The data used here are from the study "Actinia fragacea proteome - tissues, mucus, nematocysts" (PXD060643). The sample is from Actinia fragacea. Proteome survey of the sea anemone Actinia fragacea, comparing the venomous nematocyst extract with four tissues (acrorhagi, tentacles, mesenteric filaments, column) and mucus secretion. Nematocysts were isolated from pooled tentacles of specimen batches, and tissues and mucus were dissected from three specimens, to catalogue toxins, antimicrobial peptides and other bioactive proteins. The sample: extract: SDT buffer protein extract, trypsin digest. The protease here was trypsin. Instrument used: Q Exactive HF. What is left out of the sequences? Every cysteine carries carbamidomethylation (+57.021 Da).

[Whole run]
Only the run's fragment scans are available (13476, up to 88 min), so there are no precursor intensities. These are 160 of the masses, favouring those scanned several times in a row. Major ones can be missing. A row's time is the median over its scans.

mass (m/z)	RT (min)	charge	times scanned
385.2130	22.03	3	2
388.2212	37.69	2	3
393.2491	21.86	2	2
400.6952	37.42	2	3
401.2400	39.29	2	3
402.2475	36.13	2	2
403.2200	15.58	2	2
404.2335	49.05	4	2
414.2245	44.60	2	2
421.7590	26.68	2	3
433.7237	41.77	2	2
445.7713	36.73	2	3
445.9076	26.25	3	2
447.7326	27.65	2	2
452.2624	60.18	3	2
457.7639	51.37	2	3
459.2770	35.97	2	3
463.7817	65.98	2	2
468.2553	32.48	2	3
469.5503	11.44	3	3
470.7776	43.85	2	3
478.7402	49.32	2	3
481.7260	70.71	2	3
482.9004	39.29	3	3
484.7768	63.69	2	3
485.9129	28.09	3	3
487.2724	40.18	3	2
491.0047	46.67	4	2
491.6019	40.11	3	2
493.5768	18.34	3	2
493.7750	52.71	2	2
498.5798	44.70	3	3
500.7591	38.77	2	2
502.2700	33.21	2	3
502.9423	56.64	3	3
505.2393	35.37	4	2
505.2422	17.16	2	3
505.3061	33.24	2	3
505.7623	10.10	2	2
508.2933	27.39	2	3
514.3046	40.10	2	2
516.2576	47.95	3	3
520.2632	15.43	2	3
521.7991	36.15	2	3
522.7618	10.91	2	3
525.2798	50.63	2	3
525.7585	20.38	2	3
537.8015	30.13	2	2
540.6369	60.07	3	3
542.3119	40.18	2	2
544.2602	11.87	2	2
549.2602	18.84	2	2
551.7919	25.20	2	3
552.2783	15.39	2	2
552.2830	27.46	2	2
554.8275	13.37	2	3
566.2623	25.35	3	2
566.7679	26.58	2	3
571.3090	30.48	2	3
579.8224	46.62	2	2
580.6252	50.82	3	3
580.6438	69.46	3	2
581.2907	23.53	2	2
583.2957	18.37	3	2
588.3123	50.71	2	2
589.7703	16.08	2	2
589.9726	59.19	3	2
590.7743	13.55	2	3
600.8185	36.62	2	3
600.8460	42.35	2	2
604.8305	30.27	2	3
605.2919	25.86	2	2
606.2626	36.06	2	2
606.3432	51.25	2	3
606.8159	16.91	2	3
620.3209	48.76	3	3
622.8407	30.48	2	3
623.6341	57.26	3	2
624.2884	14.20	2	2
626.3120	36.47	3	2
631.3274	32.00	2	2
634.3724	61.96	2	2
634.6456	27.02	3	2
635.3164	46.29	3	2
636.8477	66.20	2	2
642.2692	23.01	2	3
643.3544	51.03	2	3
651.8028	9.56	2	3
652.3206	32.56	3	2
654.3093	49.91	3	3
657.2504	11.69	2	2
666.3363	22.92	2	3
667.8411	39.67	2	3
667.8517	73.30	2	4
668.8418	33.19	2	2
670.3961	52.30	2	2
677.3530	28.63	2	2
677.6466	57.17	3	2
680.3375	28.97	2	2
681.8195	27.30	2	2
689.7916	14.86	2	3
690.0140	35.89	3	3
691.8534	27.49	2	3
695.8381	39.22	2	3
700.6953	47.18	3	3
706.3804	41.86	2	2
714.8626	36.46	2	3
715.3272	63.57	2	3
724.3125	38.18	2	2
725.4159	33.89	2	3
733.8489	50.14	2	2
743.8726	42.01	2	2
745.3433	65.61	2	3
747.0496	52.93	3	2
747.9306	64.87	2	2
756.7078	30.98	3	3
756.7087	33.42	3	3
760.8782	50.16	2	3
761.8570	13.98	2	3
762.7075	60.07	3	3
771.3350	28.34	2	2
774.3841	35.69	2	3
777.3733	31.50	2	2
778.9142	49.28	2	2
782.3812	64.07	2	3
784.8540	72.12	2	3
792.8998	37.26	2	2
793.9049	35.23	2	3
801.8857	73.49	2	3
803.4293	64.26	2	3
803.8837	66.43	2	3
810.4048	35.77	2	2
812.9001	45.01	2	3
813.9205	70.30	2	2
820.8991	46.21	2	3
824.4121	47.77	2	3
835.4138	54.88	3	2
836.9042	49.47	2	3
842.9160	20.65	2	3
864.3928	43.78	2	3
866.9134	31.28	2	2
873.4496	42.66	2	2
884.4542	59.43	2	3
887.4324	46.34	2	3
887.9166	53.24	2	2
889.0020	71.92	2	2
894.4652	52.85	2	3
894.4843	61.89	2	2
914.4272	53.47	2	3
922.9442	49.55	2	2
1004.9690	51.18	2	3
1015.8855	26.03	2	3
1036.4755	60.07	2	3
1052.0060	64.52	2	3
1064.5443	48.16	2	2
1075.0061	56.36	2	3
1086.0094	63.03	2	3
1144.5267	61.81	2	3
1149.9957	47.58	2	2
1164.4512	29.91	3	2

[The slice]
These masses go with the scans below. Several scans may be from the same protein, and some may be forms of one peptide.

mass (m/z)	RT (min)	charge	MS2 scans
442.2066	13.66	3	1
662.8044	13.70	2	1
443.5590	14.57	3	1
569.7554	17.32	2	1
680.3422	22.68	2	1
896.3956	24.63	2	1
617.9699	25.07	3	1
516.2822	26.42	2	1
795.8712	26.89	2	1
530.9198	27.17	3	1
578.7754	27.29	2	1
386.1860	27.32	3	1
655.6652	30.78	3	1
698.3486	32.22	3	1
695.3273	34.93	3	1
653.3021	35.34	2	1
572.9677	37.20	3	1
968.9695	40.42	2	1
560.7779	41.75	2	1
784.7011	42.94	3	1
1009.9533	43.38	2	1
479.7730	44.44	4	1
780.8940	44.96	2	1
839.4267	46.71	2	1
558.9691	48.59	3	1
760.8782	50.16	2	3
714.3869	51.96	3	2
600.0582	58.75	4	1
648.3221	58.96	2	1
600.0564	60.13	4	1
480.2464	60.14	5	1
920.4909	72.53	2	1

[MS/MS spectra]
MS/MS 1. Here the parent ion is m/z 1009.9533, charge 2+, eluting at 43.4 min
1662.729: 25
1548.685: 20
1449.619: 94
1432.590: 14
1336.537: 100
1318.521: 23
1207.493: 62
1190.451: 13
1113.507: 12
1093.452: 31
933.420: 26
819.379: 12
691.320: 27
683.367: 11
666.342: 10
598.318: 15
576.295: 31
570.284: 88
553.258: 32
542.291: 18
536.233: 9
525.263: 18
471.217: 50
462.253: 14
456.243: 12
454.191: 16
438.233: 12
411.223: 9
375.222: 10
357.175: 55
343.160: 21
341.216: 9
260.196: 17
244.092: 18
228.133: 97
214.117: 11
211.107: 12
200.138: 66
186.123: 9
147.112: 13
Rank 1: NLENVIENCNQDNSDLK
How sure: 99%
Peak assignments:
147.112 → y1
186.123 → internal NV-28
200.138 → a2
211.107 → b2-17
214.117 → internal NV
228.133 → b2
244.092 → internal EN
260.196 → y2
343.160 → internal ENV
357.175 → b3
375.222 → y3
454.191 → b4-17
456.243 → internal LENV
462.253 → y4
471.217 → b4
542.291 → a5
553.258 → b5-17
570.284 → b5
576.295 → y5
666.342 → b6-17
683.367 → b6
691.320 → y6
819.379 → y7
933.420 → y8
1093.452 → y9
1207.493 → y10
1318.521 → y11-18
1336.537 → y11
1432.590 → y12-17
1449.619 → y12
1548.685 → y13
1662.729 → y14

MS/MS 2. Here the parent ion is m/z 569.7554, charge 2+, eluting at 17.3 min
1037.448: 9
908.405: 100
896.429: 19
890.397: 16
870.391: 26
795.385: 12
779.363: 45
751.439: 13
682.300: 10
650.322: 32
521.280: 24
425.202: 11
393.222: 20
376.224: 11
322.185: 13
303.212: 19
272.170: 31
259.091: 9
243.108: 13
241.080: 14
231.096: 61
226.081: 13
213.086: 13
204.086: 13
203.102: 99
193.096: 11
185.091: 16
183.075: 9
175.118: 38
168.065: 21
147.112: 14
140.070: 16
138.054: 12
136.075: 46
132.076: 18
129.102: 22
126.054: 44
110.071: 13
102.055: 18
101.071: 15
Rank 1: TEEEEQAFR
How sure: 99%
Peak assignments:
101.071 → imm(Q)
102.055 → imm(E)
175.118 → y1
203.102 → a2
213.086 → b2-18
231.096 → b2
241.080 → internal EE-18
259.091 → internal EE
322.185 → y2
393.222 → y3
521.280 → y4
650.322 → y5
779.363 → y6
890.397 → y7-18
908.405 → y7
1037.448 → y8

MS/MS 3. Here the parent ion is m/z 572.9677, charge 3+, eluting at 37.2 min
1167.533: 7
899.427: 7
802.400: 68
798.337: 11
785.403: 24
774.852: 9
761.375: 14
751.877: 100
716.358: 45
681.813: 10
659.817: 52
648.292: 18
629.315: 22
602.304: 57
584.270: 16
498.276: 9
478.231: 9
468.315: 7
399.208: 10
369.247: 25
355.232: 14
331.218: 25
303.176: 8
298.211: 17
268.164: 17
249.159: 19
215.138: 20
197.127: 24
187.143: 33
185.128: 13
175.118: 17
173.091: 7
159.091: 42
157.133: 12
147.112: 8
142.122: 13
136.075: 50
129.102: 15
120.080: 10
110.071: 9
Rank 1: ITALDSSLAQAEADRR
How sure: 90%
Peak assignments:
157.133 → internal AL-28
173.091 → internal TA
175.118 → y1
185.128 → internal AL
187.143 → a2
197.127 → b2-18
215.138 → b2
268.164 → b3-18
331.218 → y2
602.304 → y11^2
659.817 → y12^2
716.358 → y13^2
751.877 → y14^2
802.400 → y15^2
899.427 → y8-17

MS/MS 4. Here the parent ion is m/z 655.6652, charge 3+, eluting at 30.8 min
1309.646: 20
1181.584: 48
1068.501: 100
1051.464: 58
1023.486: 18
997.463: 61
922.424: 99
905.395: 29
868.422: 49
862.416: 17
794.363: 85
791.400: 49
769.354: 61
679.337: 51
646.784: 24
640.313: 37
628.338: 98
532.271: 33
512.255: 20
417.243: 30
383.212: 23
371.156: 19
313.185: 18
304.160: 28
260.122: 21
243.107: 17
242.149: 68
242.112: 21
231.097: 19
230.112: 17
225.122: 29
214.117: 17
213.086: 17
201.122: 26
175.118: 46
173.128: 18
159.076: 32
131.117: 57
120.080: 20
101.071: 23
Rank 1: LQTANQQLAEVEQEHAR
How sure: 99%
Peak assignments:
101.071 → imm(Q)
175.118 → y1
225.122 → b2-17
230.112 → internal QT
242.149 → b2
243.107 → internal NQ
313.185 → internal QLA
383.212 → y3
512.255 → y4
640.313 → y5
769.354 → y6
862.416 → y15^2
868.422 → y7
997.463 → y8
1068.501 → y9
1181.584 → y10
1309.646 → y11

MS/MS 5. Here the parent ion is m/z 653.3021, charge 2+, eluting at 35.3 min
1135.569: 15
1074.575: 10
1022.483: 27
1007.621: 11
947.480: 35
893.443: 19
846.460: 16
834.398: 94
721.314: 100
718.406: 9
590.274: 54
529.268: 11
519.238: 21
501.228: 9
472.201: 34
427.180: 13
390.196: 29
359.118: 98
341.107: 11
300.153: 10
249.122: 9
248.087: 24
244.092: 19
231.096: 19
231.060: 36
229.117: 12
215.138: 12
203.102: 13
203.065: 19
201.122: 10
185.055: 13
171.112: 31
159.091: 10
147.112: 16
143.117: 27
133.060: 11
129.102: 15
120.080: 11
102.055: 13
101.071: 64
Rank 1: DDQLLMAENEK
How sure: 99%
Peak assignments:
101.071 → imm(Q)
102.055 → imm(E)
129.102 → y1-18
147.112 → y1
203.065 → a2
231.060 → b2
244.092 → internal DQ
341.107 → b3-18
359.118 → b3
390.196 → y3
472.201 → b4
501.228 → y4-18
519.238 → y4
529.268 → y9-18^2
590.274 → y5
721.314 → y6
834.398 → y7
947.480 → y8

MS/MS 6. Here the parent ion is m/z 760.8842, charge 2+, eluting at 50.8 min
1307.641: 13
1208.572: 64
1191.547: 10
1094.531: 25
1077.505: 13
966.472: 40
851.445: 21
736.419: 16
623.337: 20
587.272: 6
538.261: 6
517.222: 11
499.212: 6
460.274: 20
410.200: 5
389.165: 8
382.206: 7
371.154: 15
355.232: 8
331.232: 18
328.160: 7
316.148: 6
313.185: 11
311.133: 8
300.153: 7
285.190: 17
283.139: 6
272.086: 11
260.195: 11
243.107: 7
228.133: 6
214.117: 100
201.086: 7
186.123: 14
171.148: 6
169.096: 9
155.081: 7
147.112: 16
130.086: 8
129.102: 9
Rank 1: GGVVNQDDLYEALK
How sure: 99%
Peak assignments:
129.102 → y1-18
130.086 → y1-17
147.112 → y1
186.123 → a3
201.086 → internal EA
214.117 → b3
243.107 → internal NQ
260.195 → y2
285.190 → a4
313.185 → b4
331.232 → y3
410.200 → b5-17
460.274 → y4
538.261 → b6-17
623.337 → y5
736.419 → y6
851.445 → y7
966.472 → y8
1077.505 → y9-17
1094.531 → y9
1191.547 → y10-17
1208.572 → y10
1307.641 → y11

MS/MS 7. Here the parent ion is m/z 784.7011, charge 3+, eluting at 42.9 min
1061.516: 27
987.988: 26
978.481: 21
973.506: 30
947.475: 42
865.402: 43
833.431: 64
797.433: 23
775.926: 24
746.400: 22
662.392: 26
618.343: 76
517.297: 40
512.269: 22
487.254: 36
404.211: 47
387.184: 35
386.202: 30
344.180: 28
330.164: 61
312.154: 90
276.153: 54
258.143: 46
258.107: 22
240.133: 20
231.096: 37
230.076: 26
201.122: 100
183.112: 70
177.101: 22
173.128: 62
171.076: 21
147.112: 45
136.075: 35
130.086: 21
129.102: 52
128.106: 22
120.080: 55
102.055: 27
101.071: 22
Rank 1: VTELSMSLNDSNNNSQTLQEK
How sure: 99%
Peak assignments:
101.071 → imm(Q)
102.055 → imm(E)
129.102 → y1-18
130.086 → y1-17
147.112 → y1
173.128 → a2
183.112 → b2-18
201.122 → b2
230.076 → internal ND
231.096 → internal TE
258.107 → internal QE
258.143 → y2-18
276.153 → y2
312.154 → b3-18
330.164 → b3
344.180 → internal TEL
386.202 → y3-18
387.184 → y3-17
404.211 → y3
512.269 → b5-18
517.297 → y4
618.343 → y5
746.400 → y6
833.431 → y7
947.475 → y8
1061.516 → y9

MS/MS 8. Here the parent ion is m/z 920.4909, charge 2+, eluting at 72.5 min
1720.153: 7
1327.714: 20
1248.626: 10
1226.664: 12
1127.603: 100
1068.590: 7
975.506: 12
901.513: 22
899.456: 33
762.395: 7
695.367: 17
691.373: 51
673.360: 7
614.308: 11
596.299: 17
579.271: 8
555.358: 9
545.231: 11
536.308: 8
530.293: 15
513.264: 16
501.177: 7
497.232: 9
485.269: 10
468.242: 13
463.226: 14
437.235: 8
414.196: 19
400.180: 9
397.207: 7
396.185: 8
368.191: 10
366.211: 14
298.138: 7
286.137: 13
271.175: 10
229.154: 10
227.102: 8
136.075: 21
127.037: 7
Rank 1: GAGLDVTVPEPIPLDHPL
How sure: 90%
Peak assignments:
227.102 → internal PE
229.154 → y2
286.137 → internal GLD
366.211 → y3
396.185 → b5-18
414.196 → b5
437.235 → internal PEPI
463.226 → y4-18
485.269 → a6
513.264 → b6
536.308 → internal PIPLD
596.299 → b7-18
614.308 → b7
673.360 → y6-18
691.373 → y6
695.367 → b8-18
901.513 → y8
1127.603 → y10
1226.664 → y11
1327.714 → y12

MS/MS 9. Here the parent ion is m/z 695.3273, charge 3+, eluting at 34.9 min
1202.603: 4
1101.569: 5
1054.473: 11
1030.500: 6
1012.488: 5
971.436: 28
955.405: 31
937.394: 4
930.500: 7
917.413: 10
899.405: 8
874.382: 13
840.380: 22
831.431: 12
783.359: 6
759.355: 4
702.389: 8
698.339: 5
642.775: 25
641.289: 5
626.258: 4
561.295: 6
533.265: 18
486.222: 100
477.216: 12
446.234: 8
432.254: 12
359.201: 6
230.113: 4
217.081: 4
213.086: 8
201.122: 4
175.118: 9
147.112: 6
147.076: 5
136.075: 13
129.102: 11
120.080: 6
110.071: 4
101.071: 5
Rank 1: ESQKLEDSIVDGSYSSPSR
How sure: 99%
Peak assignments:
101.071 → imm(Q)
136.075 → imm(Y)
175.118 → y1
217.081 → b2
359.201 → y3
446.234 → y4
533.265 → y5
783.359 → y7
840.380 → y8
899.405 → b8-18
917.413 → b8
937.394 → y9-18
955.405 → y9
1012.488 → b9-18
1030.500 → b9
1054.473 → y10

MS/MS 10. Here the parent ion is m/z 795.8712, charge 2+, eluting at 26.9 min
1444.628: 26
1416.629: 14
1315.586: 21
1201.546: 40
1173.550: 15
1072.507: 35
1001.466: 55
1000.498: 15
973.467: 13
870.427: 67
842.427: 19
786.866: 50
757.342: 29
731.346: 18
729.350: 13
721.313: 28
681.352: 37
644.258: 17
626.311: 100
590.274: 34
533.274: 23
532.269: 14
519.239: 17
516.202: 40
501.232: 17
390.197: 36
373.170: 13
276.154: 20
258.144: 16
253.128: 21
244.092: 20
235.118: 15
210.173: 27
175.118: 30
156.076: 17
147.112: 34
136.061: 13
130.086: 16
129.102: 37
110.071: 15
Relative to scan 5, the neutral mass is about 285.14 Da heavier. Shared peaks include that scan's y1, y3, y4, y5 and y6. Moved by the same mass: scan 5's b2 to 516.202 (b4 here), b3 to 644.258 (b5 here), b4 to 757.342 (b6 here).
Rank 1: ERDDQLLMAENEK
How sure: 99%
Peak assignments:
129.102 → y1-18
130.086 → y1-17
147.112 → y1
244.092 → internal DQ
258.144 → y2-18
276.154 → y2
373.170 → y3-17
390.197 → y3
501.232 → b8^2
516.202 → b4
519.239 → y4
590.274 → y5
644.258 → b5
721.313 → y6
729.350 → a6
731.346 → y12^2
757.342 → b6
786.866 → precursor-18^2
842.427 → a7
870.427 → b7
973.467 → a8
1001.466 → b8
1072.507 → b9
1173.550 → y10-17
1201.546 → b10
1315.586 → b11
1416.629 → a12
1444.628 → b12

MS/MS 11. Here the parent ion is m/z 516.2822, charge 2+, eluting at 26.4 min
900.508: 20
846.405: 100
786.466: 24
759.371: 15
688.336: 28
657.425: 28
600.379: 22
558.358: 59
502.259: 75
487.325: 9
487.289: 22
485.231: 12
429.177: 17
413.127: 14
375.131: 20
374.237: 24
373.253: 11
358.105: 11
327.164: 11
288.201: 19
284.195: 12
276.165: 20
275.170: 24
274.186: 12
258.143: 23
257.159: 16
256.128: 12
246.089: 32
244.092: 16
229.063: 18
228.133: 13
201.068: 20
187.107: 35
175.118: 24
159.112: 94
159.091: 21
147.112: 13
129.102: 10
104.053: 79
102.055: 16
Rank 1: MNEVALVQK
How sure: 99%
Peak assignments:
102.055 → imm(E)
104.053 → imm(M)
129.102 → y1-18
147.112 → y1
229.063 → b2-17
246.089 → b2
257.159 → y2-18
258.143 → y2-17
275.170 → y2
284.195 → internal VAL
358.105 → b3-17
374.237 → y3
375.131 → b3
487.325 → y4
558.358 → y5
657.425 → y6
786.466 → y7
900.508 → y8

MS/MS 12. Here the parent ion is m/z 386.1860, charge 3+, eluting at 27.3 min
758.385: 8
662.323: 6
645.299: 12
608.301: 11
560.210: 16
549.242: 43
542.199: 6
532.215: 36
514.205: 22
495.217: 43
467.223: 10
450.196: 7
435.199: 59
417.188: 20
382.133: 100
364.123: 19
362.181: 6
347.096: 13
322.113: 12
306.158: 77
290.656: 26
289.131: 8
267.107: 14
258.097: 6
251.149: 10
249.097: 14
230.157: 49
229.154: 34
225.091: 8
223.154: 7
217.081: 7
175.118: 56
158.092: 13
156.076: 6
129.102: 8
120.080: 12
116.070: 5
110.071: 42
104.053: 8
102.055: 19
Rank 1: DEHLLNEMR
How sure: 99%
Peak assignments:
102.055 → imm(E)
104.053 → imm(M)
110.071 → imm(H)
158.092 → y1-17
175.118 → y1
217.081 → a2
223.154 → internal HL-28
249.097 → internal EH-18
251.149 → internal HL
267.107 → internal EH
289.131 → y2-17
306.158 → y2
364.123 → b3-18
382.133 → b3
417.188 → y3-18
435.199 → y3
467.223 → a4
495.217 → b4
532.215 → y4-17
549.242 → y4
608.301 → b5
645.299 → y5-17
662.323 → y5
758.385 → y6-17

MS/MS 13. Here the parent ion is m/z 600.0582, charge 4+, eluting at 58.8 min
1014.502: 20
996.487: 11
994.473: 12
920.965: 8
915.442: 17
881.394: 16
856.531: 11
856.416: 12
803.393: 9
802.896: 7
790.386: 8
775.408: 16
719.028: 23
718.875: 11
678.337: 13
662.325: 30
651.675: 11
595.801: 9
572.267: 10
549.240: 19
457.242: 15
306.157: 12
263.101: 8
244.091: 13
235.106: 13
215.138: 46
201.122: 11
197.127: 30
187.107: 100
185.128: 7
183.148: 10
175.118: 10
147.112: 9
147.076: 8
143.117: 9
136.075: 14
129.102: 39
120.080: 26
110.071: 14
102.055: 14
Against scan 12, the neutral mass is about 1240.67 Da heavier. The peaks in common include scan 12's y1, y2, y4 and y5.
Rank 1: EISDLKDQLAKDEHLLNEMR
How sure: 90%
Peak assignments:
102.055 → a1
110.071 → imm(H)
175.118 → y1
215.138 → a2
306.157 → y2
549.240 → y4
595.801 → precursor-17^4
651.675 → y16^3
662.325 → y5
678.337 → y11^2
719.028 → y18^3
775.408 → y6
790.386 → y13-17^2
802.896 → b14-18^2
803.393 → b14-17^2
856.416 → y14^2

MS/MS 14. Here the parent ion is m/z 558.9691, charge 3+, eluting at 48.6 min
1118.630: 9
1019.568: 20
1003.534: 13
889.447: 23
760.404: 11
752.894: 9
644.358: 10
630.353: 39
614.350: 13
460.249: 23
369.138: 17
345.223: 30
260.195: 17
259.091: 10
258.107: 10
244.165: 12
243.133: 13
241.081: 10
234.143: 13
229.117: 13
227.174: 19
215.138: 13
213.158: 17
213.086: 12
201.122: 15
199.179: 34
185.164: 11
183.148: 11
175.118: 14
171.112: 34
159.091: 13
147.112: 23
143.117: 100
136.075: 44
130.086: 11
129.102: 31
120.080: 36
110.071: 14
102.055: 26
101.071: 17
Rank 1: GLEEQVSTLKDQLSK
How sure: 90%
Peak assignments:
101.071 → imm(Q)
102.055 → imm(E)
129.102 → y1-18
130.086 → y1-17
143.117 → a2
147.112 → y1
171.112 → b2
234.143 → y2
752.894 → y13^2
1019.568 → y9
1118.630 → y10

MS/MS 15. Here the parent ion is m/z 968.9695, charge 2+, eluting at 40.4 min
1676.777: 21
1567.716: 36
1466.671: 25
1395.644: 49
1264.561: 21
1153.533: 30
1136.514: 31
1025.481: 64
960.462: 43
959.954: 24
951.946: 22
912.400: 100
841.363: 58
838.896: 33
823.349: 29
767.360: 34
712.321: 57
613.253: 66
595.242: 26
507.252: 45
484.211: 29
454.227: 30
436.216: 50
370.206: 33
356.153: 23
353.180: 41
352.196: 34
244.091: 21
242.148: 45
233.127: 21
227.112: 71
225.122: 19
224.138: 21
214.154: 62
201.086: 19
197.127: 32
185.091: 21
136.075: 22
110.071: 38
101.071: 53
Rank 1: QLQTANQQLAEVEQEHA
How sure: 99%
Peak assignments:
101.071 → a1
110.071 → imm(H)
201.086 → internal AE
214.154 → a2
224.138 → b2-18
225.122 → b2-17
227.112 → y2
242.148 → b2
352.196 → b3-18
353.180 → b3-17
356.153 → y3
370.206 → b3
454.227 → b4-17
484.211 → y4
595.242 → y5-18
613.253 → y5
712.321 → y6
767.360 → b7-17
823.349 → y7-18
841.363 → y7
912.400 → y8
959.954 → precursor-18^2
960.462 → precursor-18^2+i
1025.481 → y9
1136.514 → y10-17
1153.533 → y10
1264.561 → y11-17
1395.644 → y12
1466.671 → y13
1567.716 → y14

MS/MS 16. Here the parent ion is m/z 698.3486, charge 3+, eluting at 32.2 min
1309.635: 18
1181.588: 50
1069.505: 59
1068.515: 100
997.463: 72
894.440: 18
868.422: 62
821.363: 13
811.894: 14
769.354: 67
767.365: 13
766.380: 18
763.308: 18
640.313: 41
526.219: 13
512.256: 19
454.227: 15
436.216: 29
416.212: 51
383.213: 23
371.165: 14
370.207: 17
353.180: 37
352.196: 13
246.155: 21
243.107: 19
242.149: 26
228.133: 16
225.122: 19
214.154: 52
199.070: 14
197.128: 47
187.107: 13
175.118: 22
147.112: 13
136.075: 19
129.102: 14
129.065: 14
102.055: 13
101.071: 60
Compared with scan 4, this peptide measures about 128.05 Da heavier. The peaks in common include that scan's y3, y4, y5, y6, y7, y8, y10 and y11. Moved by the same mass: that scan's b2 to 370.207 (b3 here).
Rank 1: QLQTANQQLAEVEQEHAR
How sure: 99%
Peak assignments:
101.071 → a1
102.055 → imm(E)
175.118 → y1
214.154 → a2
225.122 → b2-17
242.149 → b2
243.107 → internal NQ
246.155 → y2
352.196 → b3-18
353.180 → b3-17
370.207 → b3
371.165 → internal NQQ
383.213 → y3
454.227 → b4-17
512.256 → y4
640.313 → y5
766.380 → b7-18
767.365 → b7-17
769.354 → y6
811.894 → y14^2
868.422 → y7
894.440 → b8-18
997.463 → y8
1181.588 → y10
1309.635 → y11

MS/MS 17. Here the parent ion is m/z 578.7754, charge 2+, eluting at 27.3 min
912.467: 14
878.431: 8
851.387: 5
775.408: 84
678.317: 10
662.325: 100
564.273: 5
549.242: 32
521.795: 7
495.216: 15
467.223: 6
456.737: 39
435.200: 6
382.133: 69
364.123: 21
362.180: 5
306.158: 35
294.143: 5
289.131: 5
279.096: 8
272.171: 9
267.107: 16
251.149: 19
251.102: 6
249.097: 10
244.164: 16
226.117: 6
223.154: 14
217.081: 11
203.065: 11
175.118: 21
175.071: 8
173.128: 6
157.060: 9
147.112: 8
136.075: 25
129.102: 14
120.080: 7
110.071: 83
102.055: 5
Same neutral mass as scan 12, at another charge and at about the same time. The peaks in common include scan 12's b3, b4, y1, y2, y3, y4 and y5.
Rank 1: DEHLLNEMR
How sure: 99%
Peak assignments:
102.055 → imm(E)
110.071 → imm(H)
175.118 → y1
217.081 → a2
223.154 → internal HL-28
249.097 → internal EH-18
251.149 → internal HL
267.107 → internal EH
289.131 → y2-17
306.158 → y2
364.123 → b3-18
382.133 → b3
435.200 → y3
456.737 → y7^2
467.223 → a4
495.216 → b4
549.242 → y4
662.325 → y5
775.408 → y6
851.387 → b7
912.467 → y7

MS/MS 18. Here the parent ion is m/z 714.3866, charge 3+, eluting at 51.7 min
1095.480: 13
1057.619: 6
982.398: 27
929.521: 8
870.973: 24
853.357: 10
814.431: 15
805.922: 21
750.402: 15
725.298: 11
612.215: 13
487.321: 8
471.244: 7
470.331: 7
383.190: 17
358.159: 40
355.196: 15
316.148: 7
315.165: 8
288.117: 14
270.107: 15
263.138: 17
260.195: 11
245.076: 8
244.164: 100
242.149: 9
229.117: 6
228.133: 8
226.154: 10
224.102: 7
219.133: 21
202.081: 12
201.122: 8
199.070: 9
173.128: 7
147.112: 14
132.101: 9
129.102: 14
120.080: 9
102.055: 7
Rank 1: ESALLQANQEKEEAINILK
How sure: 99%
Peak assignments:
102.055 → a1
129.102 → y1-18
147.112 → y1
199.070 → b2-18
228.133 → internal IN
242.149 → internal LQ
244.164 → y4^2
260.195 → y2
270.107 → b3-18
288.117 → b3
383.190 → b4-18
487.321 → y4
750.402 → y13^2
805.922 → y14-17^2
814.431 → y14^2
870.973 → y15^2
929.521 → y8
1057.619 → y9

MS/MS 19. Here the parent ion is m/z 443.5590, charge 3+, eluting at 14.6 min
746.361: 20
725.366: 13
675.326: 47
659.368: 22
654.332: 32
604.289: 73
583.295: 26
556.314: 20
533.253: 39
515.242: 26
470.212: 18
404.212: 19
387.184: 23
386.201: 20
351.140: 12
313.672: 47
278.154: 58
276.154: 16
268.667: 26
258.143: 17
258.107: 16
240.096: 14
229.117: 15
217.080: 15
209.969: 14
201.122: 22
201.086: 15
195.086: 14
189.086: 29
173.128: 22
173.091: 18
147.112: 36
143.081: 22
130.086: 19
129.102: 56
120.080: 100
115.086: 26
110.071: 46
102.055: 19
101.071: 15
Rank 1: FQHGLAAAEQEK
How sure: 99%
Peak assignments:
101.071 → imm(Q)
102.055 → imm(E)
110.071 → imm(H)
115.086 → internal AA-28
120.080 → imm(F)
129.102 → y1-18
130.086 → y1-17
143.081 → internal AA
147.112 → y1
173.091 → internal AE-28
195.086 → internal HG
201.086 → internal AE
240.096 → internal EQ-18
258.107 → internal EQ
258.143 → y2-18
276.154 → y2
386.201 → y3-18
387.184 → y3-17
404.212 → y3
470.212 → b4
515.242 → y4-18
533.253 → y4
583.295 → b5
604.289 → y5
654.332 → b6
675.326 → y6
725.366 → b7
746.361 → y7

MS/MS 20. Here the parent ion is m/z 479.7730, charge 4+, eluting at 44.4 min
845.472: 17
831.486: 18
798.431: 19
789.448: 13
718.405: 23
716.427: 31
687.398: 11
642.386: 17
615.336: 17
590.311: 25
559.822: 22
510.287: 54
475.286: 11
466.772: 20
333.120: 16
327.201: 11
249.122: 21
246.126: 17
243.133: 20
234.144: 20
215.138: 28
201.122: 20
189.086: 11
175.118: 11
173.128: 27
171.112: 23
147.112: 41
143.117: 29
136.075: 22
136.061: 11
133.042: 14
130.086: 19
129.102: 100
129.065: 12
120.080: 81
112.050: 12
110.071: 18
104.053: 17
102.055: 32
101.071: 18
Rank 1: IKGLEEQVSTLKDQLSK
How sure: 99%
Peak assignments:
101.071 → imm(Q)
102.055 → imm(E)
129.102 → y1-18
130.086 → y1-17
147.112 → y1
234.144 → y2
466.772 → y8^2
475.286 → y4
510.287 → y9^2
559.822 → y10^2
590.311 → y5
615.336 → y11-17^2
718.405 → y6
798.431 → b7
831.486 → y7

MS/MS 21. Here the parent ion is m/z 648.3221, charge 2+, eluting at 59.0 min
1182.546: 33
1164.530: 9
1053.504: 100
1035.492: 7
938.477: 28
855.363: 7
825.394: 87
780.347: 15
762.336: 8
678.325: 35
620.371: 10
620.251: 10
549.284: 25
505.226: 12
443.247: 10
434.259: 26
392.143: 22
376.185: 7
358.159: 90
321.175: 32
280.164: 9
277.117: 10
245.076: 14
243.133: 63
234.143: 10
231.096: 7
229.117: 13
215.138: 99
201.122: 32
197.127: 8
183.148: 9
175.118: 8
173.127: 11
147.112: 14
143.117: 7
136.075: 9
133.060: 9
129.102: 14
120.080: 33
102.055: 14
Rank 1: IEDIFEDLSSK
How sure: 99%
Peak assignments:
102.055 → imm(E)
120.080 → imm(F)
129.102 → y1-18
147.112 → y1
173.127 → internal LS-28
201.122 → internal LS
215.138 → a2
229.117 → internal DI
234.143 → y2
243.133 → b2
245.076 → internal ED
277.117 → internal FE
321.175 → y3
358.159 → b3
376.185 → internal DIF
392.143 → internal FED
434.259 → y4
505.226 → internal EDIF
549.284 → y5
678.325 → y6
825.394 → y7
938.477 → y8
1035.492 → y9-18
1053.504 → y9
1164.530 → y10-18
1182.546 → y10

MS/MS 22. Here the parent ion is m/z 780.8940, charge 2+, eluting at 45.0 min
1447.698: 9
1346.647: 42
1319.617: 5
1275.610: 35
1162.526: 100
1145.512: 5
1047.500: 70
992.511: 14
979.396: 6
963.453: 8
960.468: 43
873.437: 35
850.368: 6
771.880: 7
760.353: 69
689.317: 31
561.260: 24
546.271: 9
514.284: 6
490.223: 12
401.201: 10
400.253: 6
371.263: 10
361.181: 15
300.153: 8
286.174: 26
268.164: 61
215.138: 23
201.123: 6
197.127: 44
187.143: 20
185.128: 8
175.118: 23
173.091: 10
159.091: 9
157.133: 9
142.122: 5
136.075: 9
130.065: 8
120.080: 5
Rank 1: ITALDSSLAQAEADR
How sure: 99%
Peak assignments:
157.133 → internal AL-28
173.091 → internal TA
175.118 → y1
185.128 → internal AL
187.143 → a2
197.127 → b2-18
201.123 → internal SL
215.138 → b2
268.164 → b3-18
286.174 → b3
300.153 → internal ALD
361.181 → y3
401.201 → internal TALD
490.223 → y4
514.284 → b5
561.260 → y5
689.317 → y6
760.353 → y7
771.880 → precursor-18^2
873.437 → y8
960.468 → y9
1047.500 → y10
1162.526 → y11
1275.610 → y12
1346.647 → y13
1447.698 → y14

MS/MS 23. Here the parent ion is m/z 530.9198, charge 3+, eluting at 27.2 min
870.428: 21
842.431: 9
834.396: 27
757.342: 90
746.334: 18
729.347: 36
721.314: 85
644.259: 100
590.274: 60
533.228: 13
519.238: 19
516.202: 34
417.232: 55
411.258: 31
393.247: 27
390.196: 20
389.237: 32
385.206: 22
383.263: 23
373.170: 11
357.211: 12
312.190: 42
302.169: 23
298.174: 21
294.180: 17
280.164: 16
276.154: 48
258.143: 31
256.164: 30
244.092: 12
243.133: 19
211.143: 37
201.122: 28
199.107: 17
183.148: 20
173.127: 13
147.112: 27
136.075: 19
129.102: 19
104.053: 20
Same neutral mass as scan 10, at another charge and at about the same time. Recurring here: that scan's b6, b7, y1, y2, y3, y4, y5 and y6.
Rank 1: ERDDQLLMAENEK
How sure: 99%
Peak assignments:
104.053 → imm(M)
129.102 → y1-18
147.112 → y1
244.092 → internal DQ
258.143 → y2-18
276.154 → y2
373.170 → y3-17
390.196 → y3
516.202 → b4
519.238 → y4
590.274 → y5
644.259 → b5
721.314 → y6
729.347 → a6
757.342 → b6
834.396 → y7
842.431 → a7
870.428 → b7

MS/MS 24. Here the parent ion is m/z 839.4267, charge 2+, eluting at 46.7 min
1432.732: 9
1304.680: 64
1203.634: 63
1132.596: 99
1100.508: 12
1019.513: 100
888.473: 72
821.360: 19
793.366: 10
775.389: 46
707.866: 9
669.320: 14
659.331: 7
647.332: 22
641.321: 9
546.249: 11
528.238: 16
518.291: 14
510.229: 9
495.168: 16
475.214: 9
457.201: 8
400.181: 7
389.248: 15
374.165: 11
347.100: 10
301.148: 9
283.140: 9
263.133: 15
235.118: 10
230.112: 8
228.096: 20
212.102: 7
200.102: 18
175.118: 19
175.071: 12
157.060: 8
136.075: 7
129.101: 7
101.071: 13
Rank 1: SSAQTALMLQEETIR
How sure: 99%
Peak assignments:
101.071 → imm(Q)
157.060 → b2-18
175.071 → b2
175.118 → y1
200.102 → internal AQ
212.102 → internal QT-18
228.096 → b3-18
230.112 → internal QT
283.140 → internal AQT-18
301.148 → internal AQT
374.165 → b4
389.248 → y3
457.201 → b5-18
475.214 → b5
518.291 → y4
528.238 → b6-18
546.249 → b6
641.321 → b7-18
647.332 → y5
659.331 → b7
707.866 → y12-18^2
775.389 → y6
888.473 → y7
1019.513 → y8
1132.596 → y9
1203.634 → y10
1304.680 → y11
1432.732 → y12

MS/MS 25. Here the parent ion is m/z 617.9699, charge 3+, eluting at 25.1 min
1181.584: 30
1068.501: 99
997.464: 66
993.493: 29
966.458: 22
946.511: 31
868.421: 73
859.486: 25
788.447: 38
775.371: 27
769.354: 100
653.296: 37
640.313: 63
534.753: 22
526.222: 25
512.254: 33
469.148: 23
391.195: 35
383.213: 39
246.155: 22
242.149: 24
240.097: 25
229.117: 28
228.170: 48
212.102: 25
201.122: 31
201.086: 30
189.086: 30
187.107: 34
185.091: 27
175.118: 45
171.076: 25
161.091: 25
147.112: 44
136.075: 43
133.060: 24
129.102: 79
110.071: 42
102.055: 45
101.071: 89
Relative to scan 4, this peptide measures about 113.09 Da lighter. Recurring here: scan 4's y3, y4, y5, y6, y7, y8, y9 and y10.
Rank 1: QTANQQLAEVEQEHAR
How sure: 99%
Peak assignments:
101.071 → a1
102.055 → imm(E)
110.071 → imm(H)
175.118 → y1
201.086 → internal AE
201.122 → internal EV-28
212.102 → b2-18
229.117 → internal EV
242.149 → internal QL
246.155 → y2
383.213 → y3
512.254 → y4
526.222 → b5-17
534.753 → y9^2
640.313 → y5
653.296 → b6-18
769.354 → y6
868.421 → y7
966.458 → b9-18
997.464 → y8
1068.501 → y9
1181.584 → y10

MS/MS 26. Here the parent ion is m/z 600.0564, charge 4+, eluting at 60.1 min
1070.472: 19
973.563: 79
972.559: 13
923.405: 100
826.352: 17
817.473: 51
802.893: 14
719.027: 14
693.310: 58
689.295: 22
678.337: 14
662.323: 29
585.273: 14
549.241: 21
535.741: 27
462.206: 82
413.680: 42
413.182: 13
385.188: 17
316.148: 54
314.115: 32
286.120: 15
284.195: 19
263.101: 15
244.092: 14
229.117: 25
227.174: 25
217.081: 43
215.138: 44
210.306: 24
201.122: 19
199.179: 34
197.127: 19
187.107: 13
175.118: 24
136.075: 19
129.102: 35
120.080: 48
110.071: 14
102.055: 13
Same precursor as scan 13. The peaks in common include that scan's y1, y4, y5, y11^2 and y18^3.
Rank 1: EISDLKDQLAKDEHLLNEMR
How sure: 90%
Peak assignments:
102.055 → a1
110.071 → imm(H)
175.118 → y1
215.138 → a2
549.241 → y4
662.323 → y5
678.337 → y11^2
719.027 → y18^3
802.893 → b14-18^2

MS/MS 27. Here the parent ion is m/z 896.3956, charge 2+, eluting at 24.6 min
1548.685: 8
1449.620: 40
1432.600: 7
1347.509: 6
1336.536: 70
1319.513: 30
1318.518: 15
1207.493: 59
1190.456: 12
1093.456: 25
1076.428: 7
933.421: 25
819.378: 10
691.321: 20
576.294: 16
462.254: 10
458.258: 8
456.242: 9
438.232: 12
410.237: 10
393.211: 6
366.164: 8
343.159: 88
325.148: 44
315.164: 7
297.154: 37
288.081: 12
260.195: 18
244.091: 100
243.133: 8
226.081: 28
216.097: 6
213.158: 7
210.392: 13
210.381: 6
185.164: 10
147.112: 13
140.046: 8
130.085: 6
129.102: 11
Against scan 1, the neutral mass is about 227.12 Da lighter. Shared peaks include scan 1's y6, y7, y8, y9, y10, y11, y12 and y13. Shifted by that mass: scan 1's b5 to 343.159 (b3 here), b6 to 456.242 (b4 here).
Rank 1: ENVIENCNQDNSDLK
How sure: 99%
Peak assignments:
129.102 → y1-18
130.085 → y1-17
147.112 → y1
185.164 → internal VI-28
213.158 → internal VI
216.097 → a2
226.081 → b2-18
243.133 → internal IE
244.091 → b2
260.195 → y2
315.164 → a3
325.148 → b3-18
343.159 → b3
438.232 → b4-18
456.242 → b4
462.254 → y4
576.294 → y5
691.321 → y6
819.378 → y7
933.421 → y8
1076.428 → y9-17
1093.456 → y9
1190.456 → y10-17
1207.493 → y10
1318.518 → y11-18
1319.513 → y11-17
1336.536 → y11
1432.600 → y12-17
1449.620 → y12
1548.685 → y13

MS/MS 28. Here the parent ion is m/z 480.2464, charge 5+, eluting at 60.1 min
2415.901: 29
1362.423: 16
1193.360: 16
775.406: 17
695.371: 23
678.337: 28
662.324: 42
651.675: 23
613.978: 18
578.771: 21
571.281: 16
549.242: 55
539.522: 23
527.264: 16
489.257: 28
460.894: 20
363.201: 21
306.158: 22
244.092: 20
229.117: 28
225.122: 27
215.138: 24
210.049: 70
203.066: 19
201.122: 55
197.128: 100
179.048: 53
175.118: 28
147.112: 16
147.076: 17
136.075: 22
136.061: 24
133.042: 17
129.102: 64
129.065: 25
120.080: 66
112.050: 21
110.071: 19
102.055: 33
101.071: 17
Same neutral mass as scan 26, in a different charge state and at about the same time. The peaks in common include scan 26's y1, y4, y5 and y11^2.
Rank 1: EISDLKDQLAKDEHLLNEMR
How sure: 99%
Peak assignments:
101.071 → imm(Q)
102.055 → a1
110.071 → imm(H)
175.118 → y1
215.138 → a2
225.122 → b2-18
306.158 → y2
549.242 → y4
571.281 → y14^3
578.771 → y9^2
613.978 → y15^3
651.675 → y16^3
662.324 → y5
678.337 → y11^2
775.406 → y6

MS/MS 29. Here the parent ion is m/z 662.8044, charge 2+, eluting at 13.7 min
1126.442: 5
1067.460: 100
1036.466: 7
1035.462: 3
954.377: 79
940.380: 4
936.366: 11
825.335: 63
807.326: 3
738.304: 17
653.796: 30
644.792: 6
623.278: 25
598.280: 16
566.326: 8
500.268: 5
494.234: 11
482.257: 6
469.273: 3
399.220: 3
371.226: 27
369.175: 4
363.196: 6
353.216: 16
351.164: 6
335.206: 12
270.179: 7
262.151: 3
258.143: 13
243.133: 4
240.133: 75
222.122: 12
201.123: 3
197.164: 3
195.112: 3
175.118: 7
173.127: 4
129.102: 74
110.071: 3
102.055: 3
Rank 1: EKLESDEMTSR
How sure: 99%
Peak assignments:
102.055 → a1
175.118 → y1
240.133 → b2-18
243.133 → internal LE
258.143 → b2
262.151 → y2
353.216 → b3-18
363.196 → y3
371.226 → b3
482.257 → b4-18
494.234 → y4
500.268 → b4
598.280 → y10^2
623.278 → y5
653.796 → precursor-18^2
738.304 → y6
807.326 → y7-18
825.335 → y7
936.366 → y8-18
954.377 → y8
1067.460 → y9

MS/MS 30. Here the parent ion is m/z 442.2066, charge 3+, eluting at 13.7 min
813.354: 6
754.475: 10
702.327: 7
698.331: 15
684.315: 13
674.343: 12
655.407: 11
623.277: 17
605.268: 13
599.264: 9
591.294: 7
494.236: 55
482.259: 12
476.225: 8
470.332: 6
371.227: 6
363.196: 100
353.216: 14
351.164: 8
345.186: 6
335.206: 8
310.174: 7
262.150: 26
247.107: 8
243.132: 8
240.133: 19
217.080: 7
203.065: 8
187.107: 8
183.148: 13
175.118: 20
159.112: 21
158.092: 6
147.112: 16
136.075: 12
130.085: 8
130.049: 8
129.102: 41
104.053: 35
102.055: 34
The same neutral mass as scan 29, in a different charge state and at about the same time. Recurring here: scan 29's b3, y1, y2, y3, y4 and y5.
Rank 1: EKLESDEMTSR
How sure: 99%
Peak assignments:
102.055 → a1
104.053 → imm(M)
158.092 → y1-17
175.118 → y1
203.065 → internal SD
217.080 → internal ES
240.133 → b2-18
243.132 → internal LE
262.150 → y2
345.186 → y3-18
353.216 → b3-18
363.196 → y3
371.227 → b3
476.225 → y4-18
482.259 → b4-18
494.236 → y4
605.268 → y5-18
623.277 → y5
684.315 → b6-18
702.327 → b6
813.354 → b7-18

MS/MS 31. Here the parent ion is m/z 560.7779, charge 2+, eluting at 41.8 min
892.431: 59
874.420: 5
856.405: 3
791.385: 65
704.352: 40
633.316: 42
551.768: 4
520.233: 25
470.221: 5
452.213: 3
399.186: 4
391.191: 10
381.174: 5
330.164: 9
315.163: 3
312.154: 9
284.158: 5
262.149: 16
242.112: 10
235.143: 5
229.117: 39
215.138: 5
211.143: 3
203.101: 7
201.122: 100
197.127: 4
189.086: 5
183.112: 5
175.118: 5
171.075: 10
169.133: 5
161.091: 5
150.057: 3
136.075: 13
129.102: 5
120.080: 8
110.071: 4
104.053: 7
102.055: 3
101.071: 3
Rank 1: DLTSALEESR
How sure: 99%
Peak assignments:
102.055 → imm(E)
161.091 → internal TS-28
171.075 → internal TS-18
175.118 → y1
189.086 → internal TS
197.127 → internal LT-18
201.122 → a2
215.138 → internal LT
229.117 → b2
262.149 → y2
312.154 → b3-18
330.164 → b3
391.191 → y3
399.186 → b4-18
470.221 → b5-18
520.233 → y4
551.768 → precursor-18^2
633.316 → y5
704.352 → y6
791.385 → y7
874.420 → y8-18
892.431 → y8

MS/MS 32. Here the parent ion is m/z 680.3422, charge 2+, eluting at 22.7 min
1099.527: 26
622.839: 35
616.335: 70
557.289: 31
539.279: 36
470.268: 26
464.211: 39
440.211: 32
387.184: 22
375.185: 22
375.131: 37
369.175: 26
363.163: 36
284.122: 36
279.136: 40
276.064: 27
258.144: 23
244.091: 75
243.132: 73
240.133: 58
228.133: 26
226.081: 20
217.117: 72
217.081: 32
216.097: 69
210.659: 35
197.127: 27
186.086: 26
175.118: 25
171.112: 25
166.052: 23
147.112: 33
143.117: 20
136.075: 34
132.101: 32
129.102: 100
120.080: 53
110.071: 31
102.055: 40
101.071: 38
Rank 1: EKEAVQQTANEL
How sure: 99%
Peak assignments:
101.071 → imm(Q)
102.055 → a1
132.101 → y1
240.133 → b2-18
243.132 → y2-18
258.144 → b2
369.175 → b3-18
375.185 → y3
387.184 → b3
440.211 → b4-18
539.279 → b5-18
557.289 → b5
1099.527 → b10

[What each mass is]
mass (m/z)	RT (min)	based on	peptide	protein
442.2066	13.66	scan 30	EKLESDEMTSR	Rootletin-like isoform X2 (A0A6P8HLA1)
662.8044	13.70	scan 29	EKLESDEMTSR	Rootletin-like isoform X2 (A0A6P8HLA1)
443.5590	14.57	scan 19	FQHGLAAAEQEK	Rootletin-like isoform X2 (A0A6P8HLA1)
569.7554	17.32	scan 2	TEEEEQAFR	Rootletin-like isoform X2 (A0A6P8HLA1)
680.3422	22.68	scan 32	EKEAVQQTANEL	Rootletin-like isoform X2 (A0A6P8HLA1)
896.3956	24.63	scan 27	ENVIENCNQDNSDLK	Rootletin-like isoform X2 (A0A6P8HLA1)
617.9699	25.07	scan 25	QTANQQLAEVEQEHAR	Rootletin-like isoform X2 (A0A6P8HLA1)
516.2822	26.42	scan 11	MNEVALVQK	Rootletin-like isoform X2 (A0A6P8HLA1)
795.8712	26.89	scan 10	ERDDQLLMAENEK	Rootletin-like isoform X2 (A0A6P8HLA1)
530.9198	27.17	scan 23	ERDDQLLMAENEK	Rootletin-like isoform X2 (A0A6P8HLA1)
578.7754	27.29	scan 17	DEHLLNEMR	Rootletin-like isoform X2 (A0A6P8HLA1)
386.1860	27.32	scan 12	DEHLLNEMR	Rootletin-like isoform X2 (A0A6P8HLA1)
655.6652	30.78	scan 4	LQTANQQLAEVEQEHAR	Rootletin-like isoform X2 (A0A6P8HLA1)
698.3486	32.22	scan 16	QLQTANQQLAEVEQEHAR	Rootletin-like isoform X2 (A0A6P8HLA1)
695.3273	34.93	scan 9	ESQKLEDSIVDGSYSSPSR	Rootletin-like isoform X2 (A0A6P8HLA1)
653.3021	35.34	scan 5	DDQLLMAENEK	Rootletin-like isoform X2 (A0A6P8HLA1)
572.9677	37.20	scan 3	ITALDSSLAQAEADRR	Rootletin-like isoform X2 (A0A6P8HLA1)
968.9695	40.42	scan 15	QLQTANQQLAEVEQEHA	Rootletin-like isoform X2 (A0A6P8HLA1)
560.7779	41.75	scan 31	DLTSALEESR	Rootletin-like isoform X2 (A0A6P8HLA1)
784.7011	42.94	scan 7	VTELSMSLNDSNNNSQTLQEK	Rootletin-like isoform X2 (A0A6P8HLA1)
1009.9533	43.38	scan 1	NLENVIENCNQDNSDLK	Rootletin-like isoform X2 (A0A6P8HLA1)
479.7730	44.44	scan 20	IKGLEEQVSTLKDQLSK	Rootletin-like isoform X2 (A0A6P8HLA1)
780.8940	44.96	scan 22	ITALDSSLAQAEADR	Rootletin-like isoform X2 (A0A6P8HLA1)
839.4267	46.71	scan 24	SSAQTALMLQEETIR	Rootletin-like isoform X2 (A0A6P8HLA1)
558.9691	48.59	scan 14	GLEEQVSTLKDQLSK	Rootletin-like isoform X2 (A0A6P8HLA1)
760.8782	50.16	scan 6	GGVVNQDDLYEALK	Glyoxylate reductase/hydroxypyruvate reductase (A0A6P8H3Z9)
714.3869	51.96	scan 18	ESALLQANQEKEEAINILK	Rootletin-like isoform X2 (A0A6P8HLA1)
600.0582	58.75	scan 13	EISDLKDQLAKDEHLLNEMR	Rootletin-like isoform X2 (A0A6P8HLA1)
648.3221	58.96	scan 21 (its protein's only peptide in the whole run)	IEDIFEDLSSK	Rab9 effector protein with kelch motifs-like (A0A6P8J9M3) (rests on one peptide)
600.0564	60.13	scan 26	EISDLKDQLAKDEHLLNEMR	Rootletin-like isoform X2 (A0A6P8HLA1)
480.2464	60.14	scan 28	EISDLKDQLAKDEHLLNEMR	Rootletin-like isoform X2 (A0A6P8HLA1)
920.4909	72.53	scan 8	GAGLDVTVPEPIPLDHPL	Glyoxylate reductase/hydroxypyruvate reductase (A0A6P8H3Z9)

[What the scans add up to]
- Scans 1, 2, 3, 4, 5, 7, 9, 10, 11, 12, 13, 14, 15, 16, 17, 18, 19, 20, 22, 23, 24, 25, 26, 27, 28, 29, 30, 31 and 32: 24 peptides of Rootletin-like isoform X2 (LOC116290534, A0A6P8HLA1, Actinia tenebrosa). These scans cover residues 1032-1050, 1068-1089, 1240-1251, 1331-1350, 1394-1403, 1415-1431, 1617-1631, 1644-1659, 1759-1767, 1770-1790, 1892-1903, 1930-1940, 1965-1982, 2024-2040 and 2087-2105 of its 2150 residues.
- Scans 6 and 8: 2 peptides of Glyoxylate reductase/hydroxypyruvate reductase (LOC116287637, A0A6P8H3Z9, Actinia tenebrosa). These scans cover residues 241-254 and 260-277 of its 323 residues.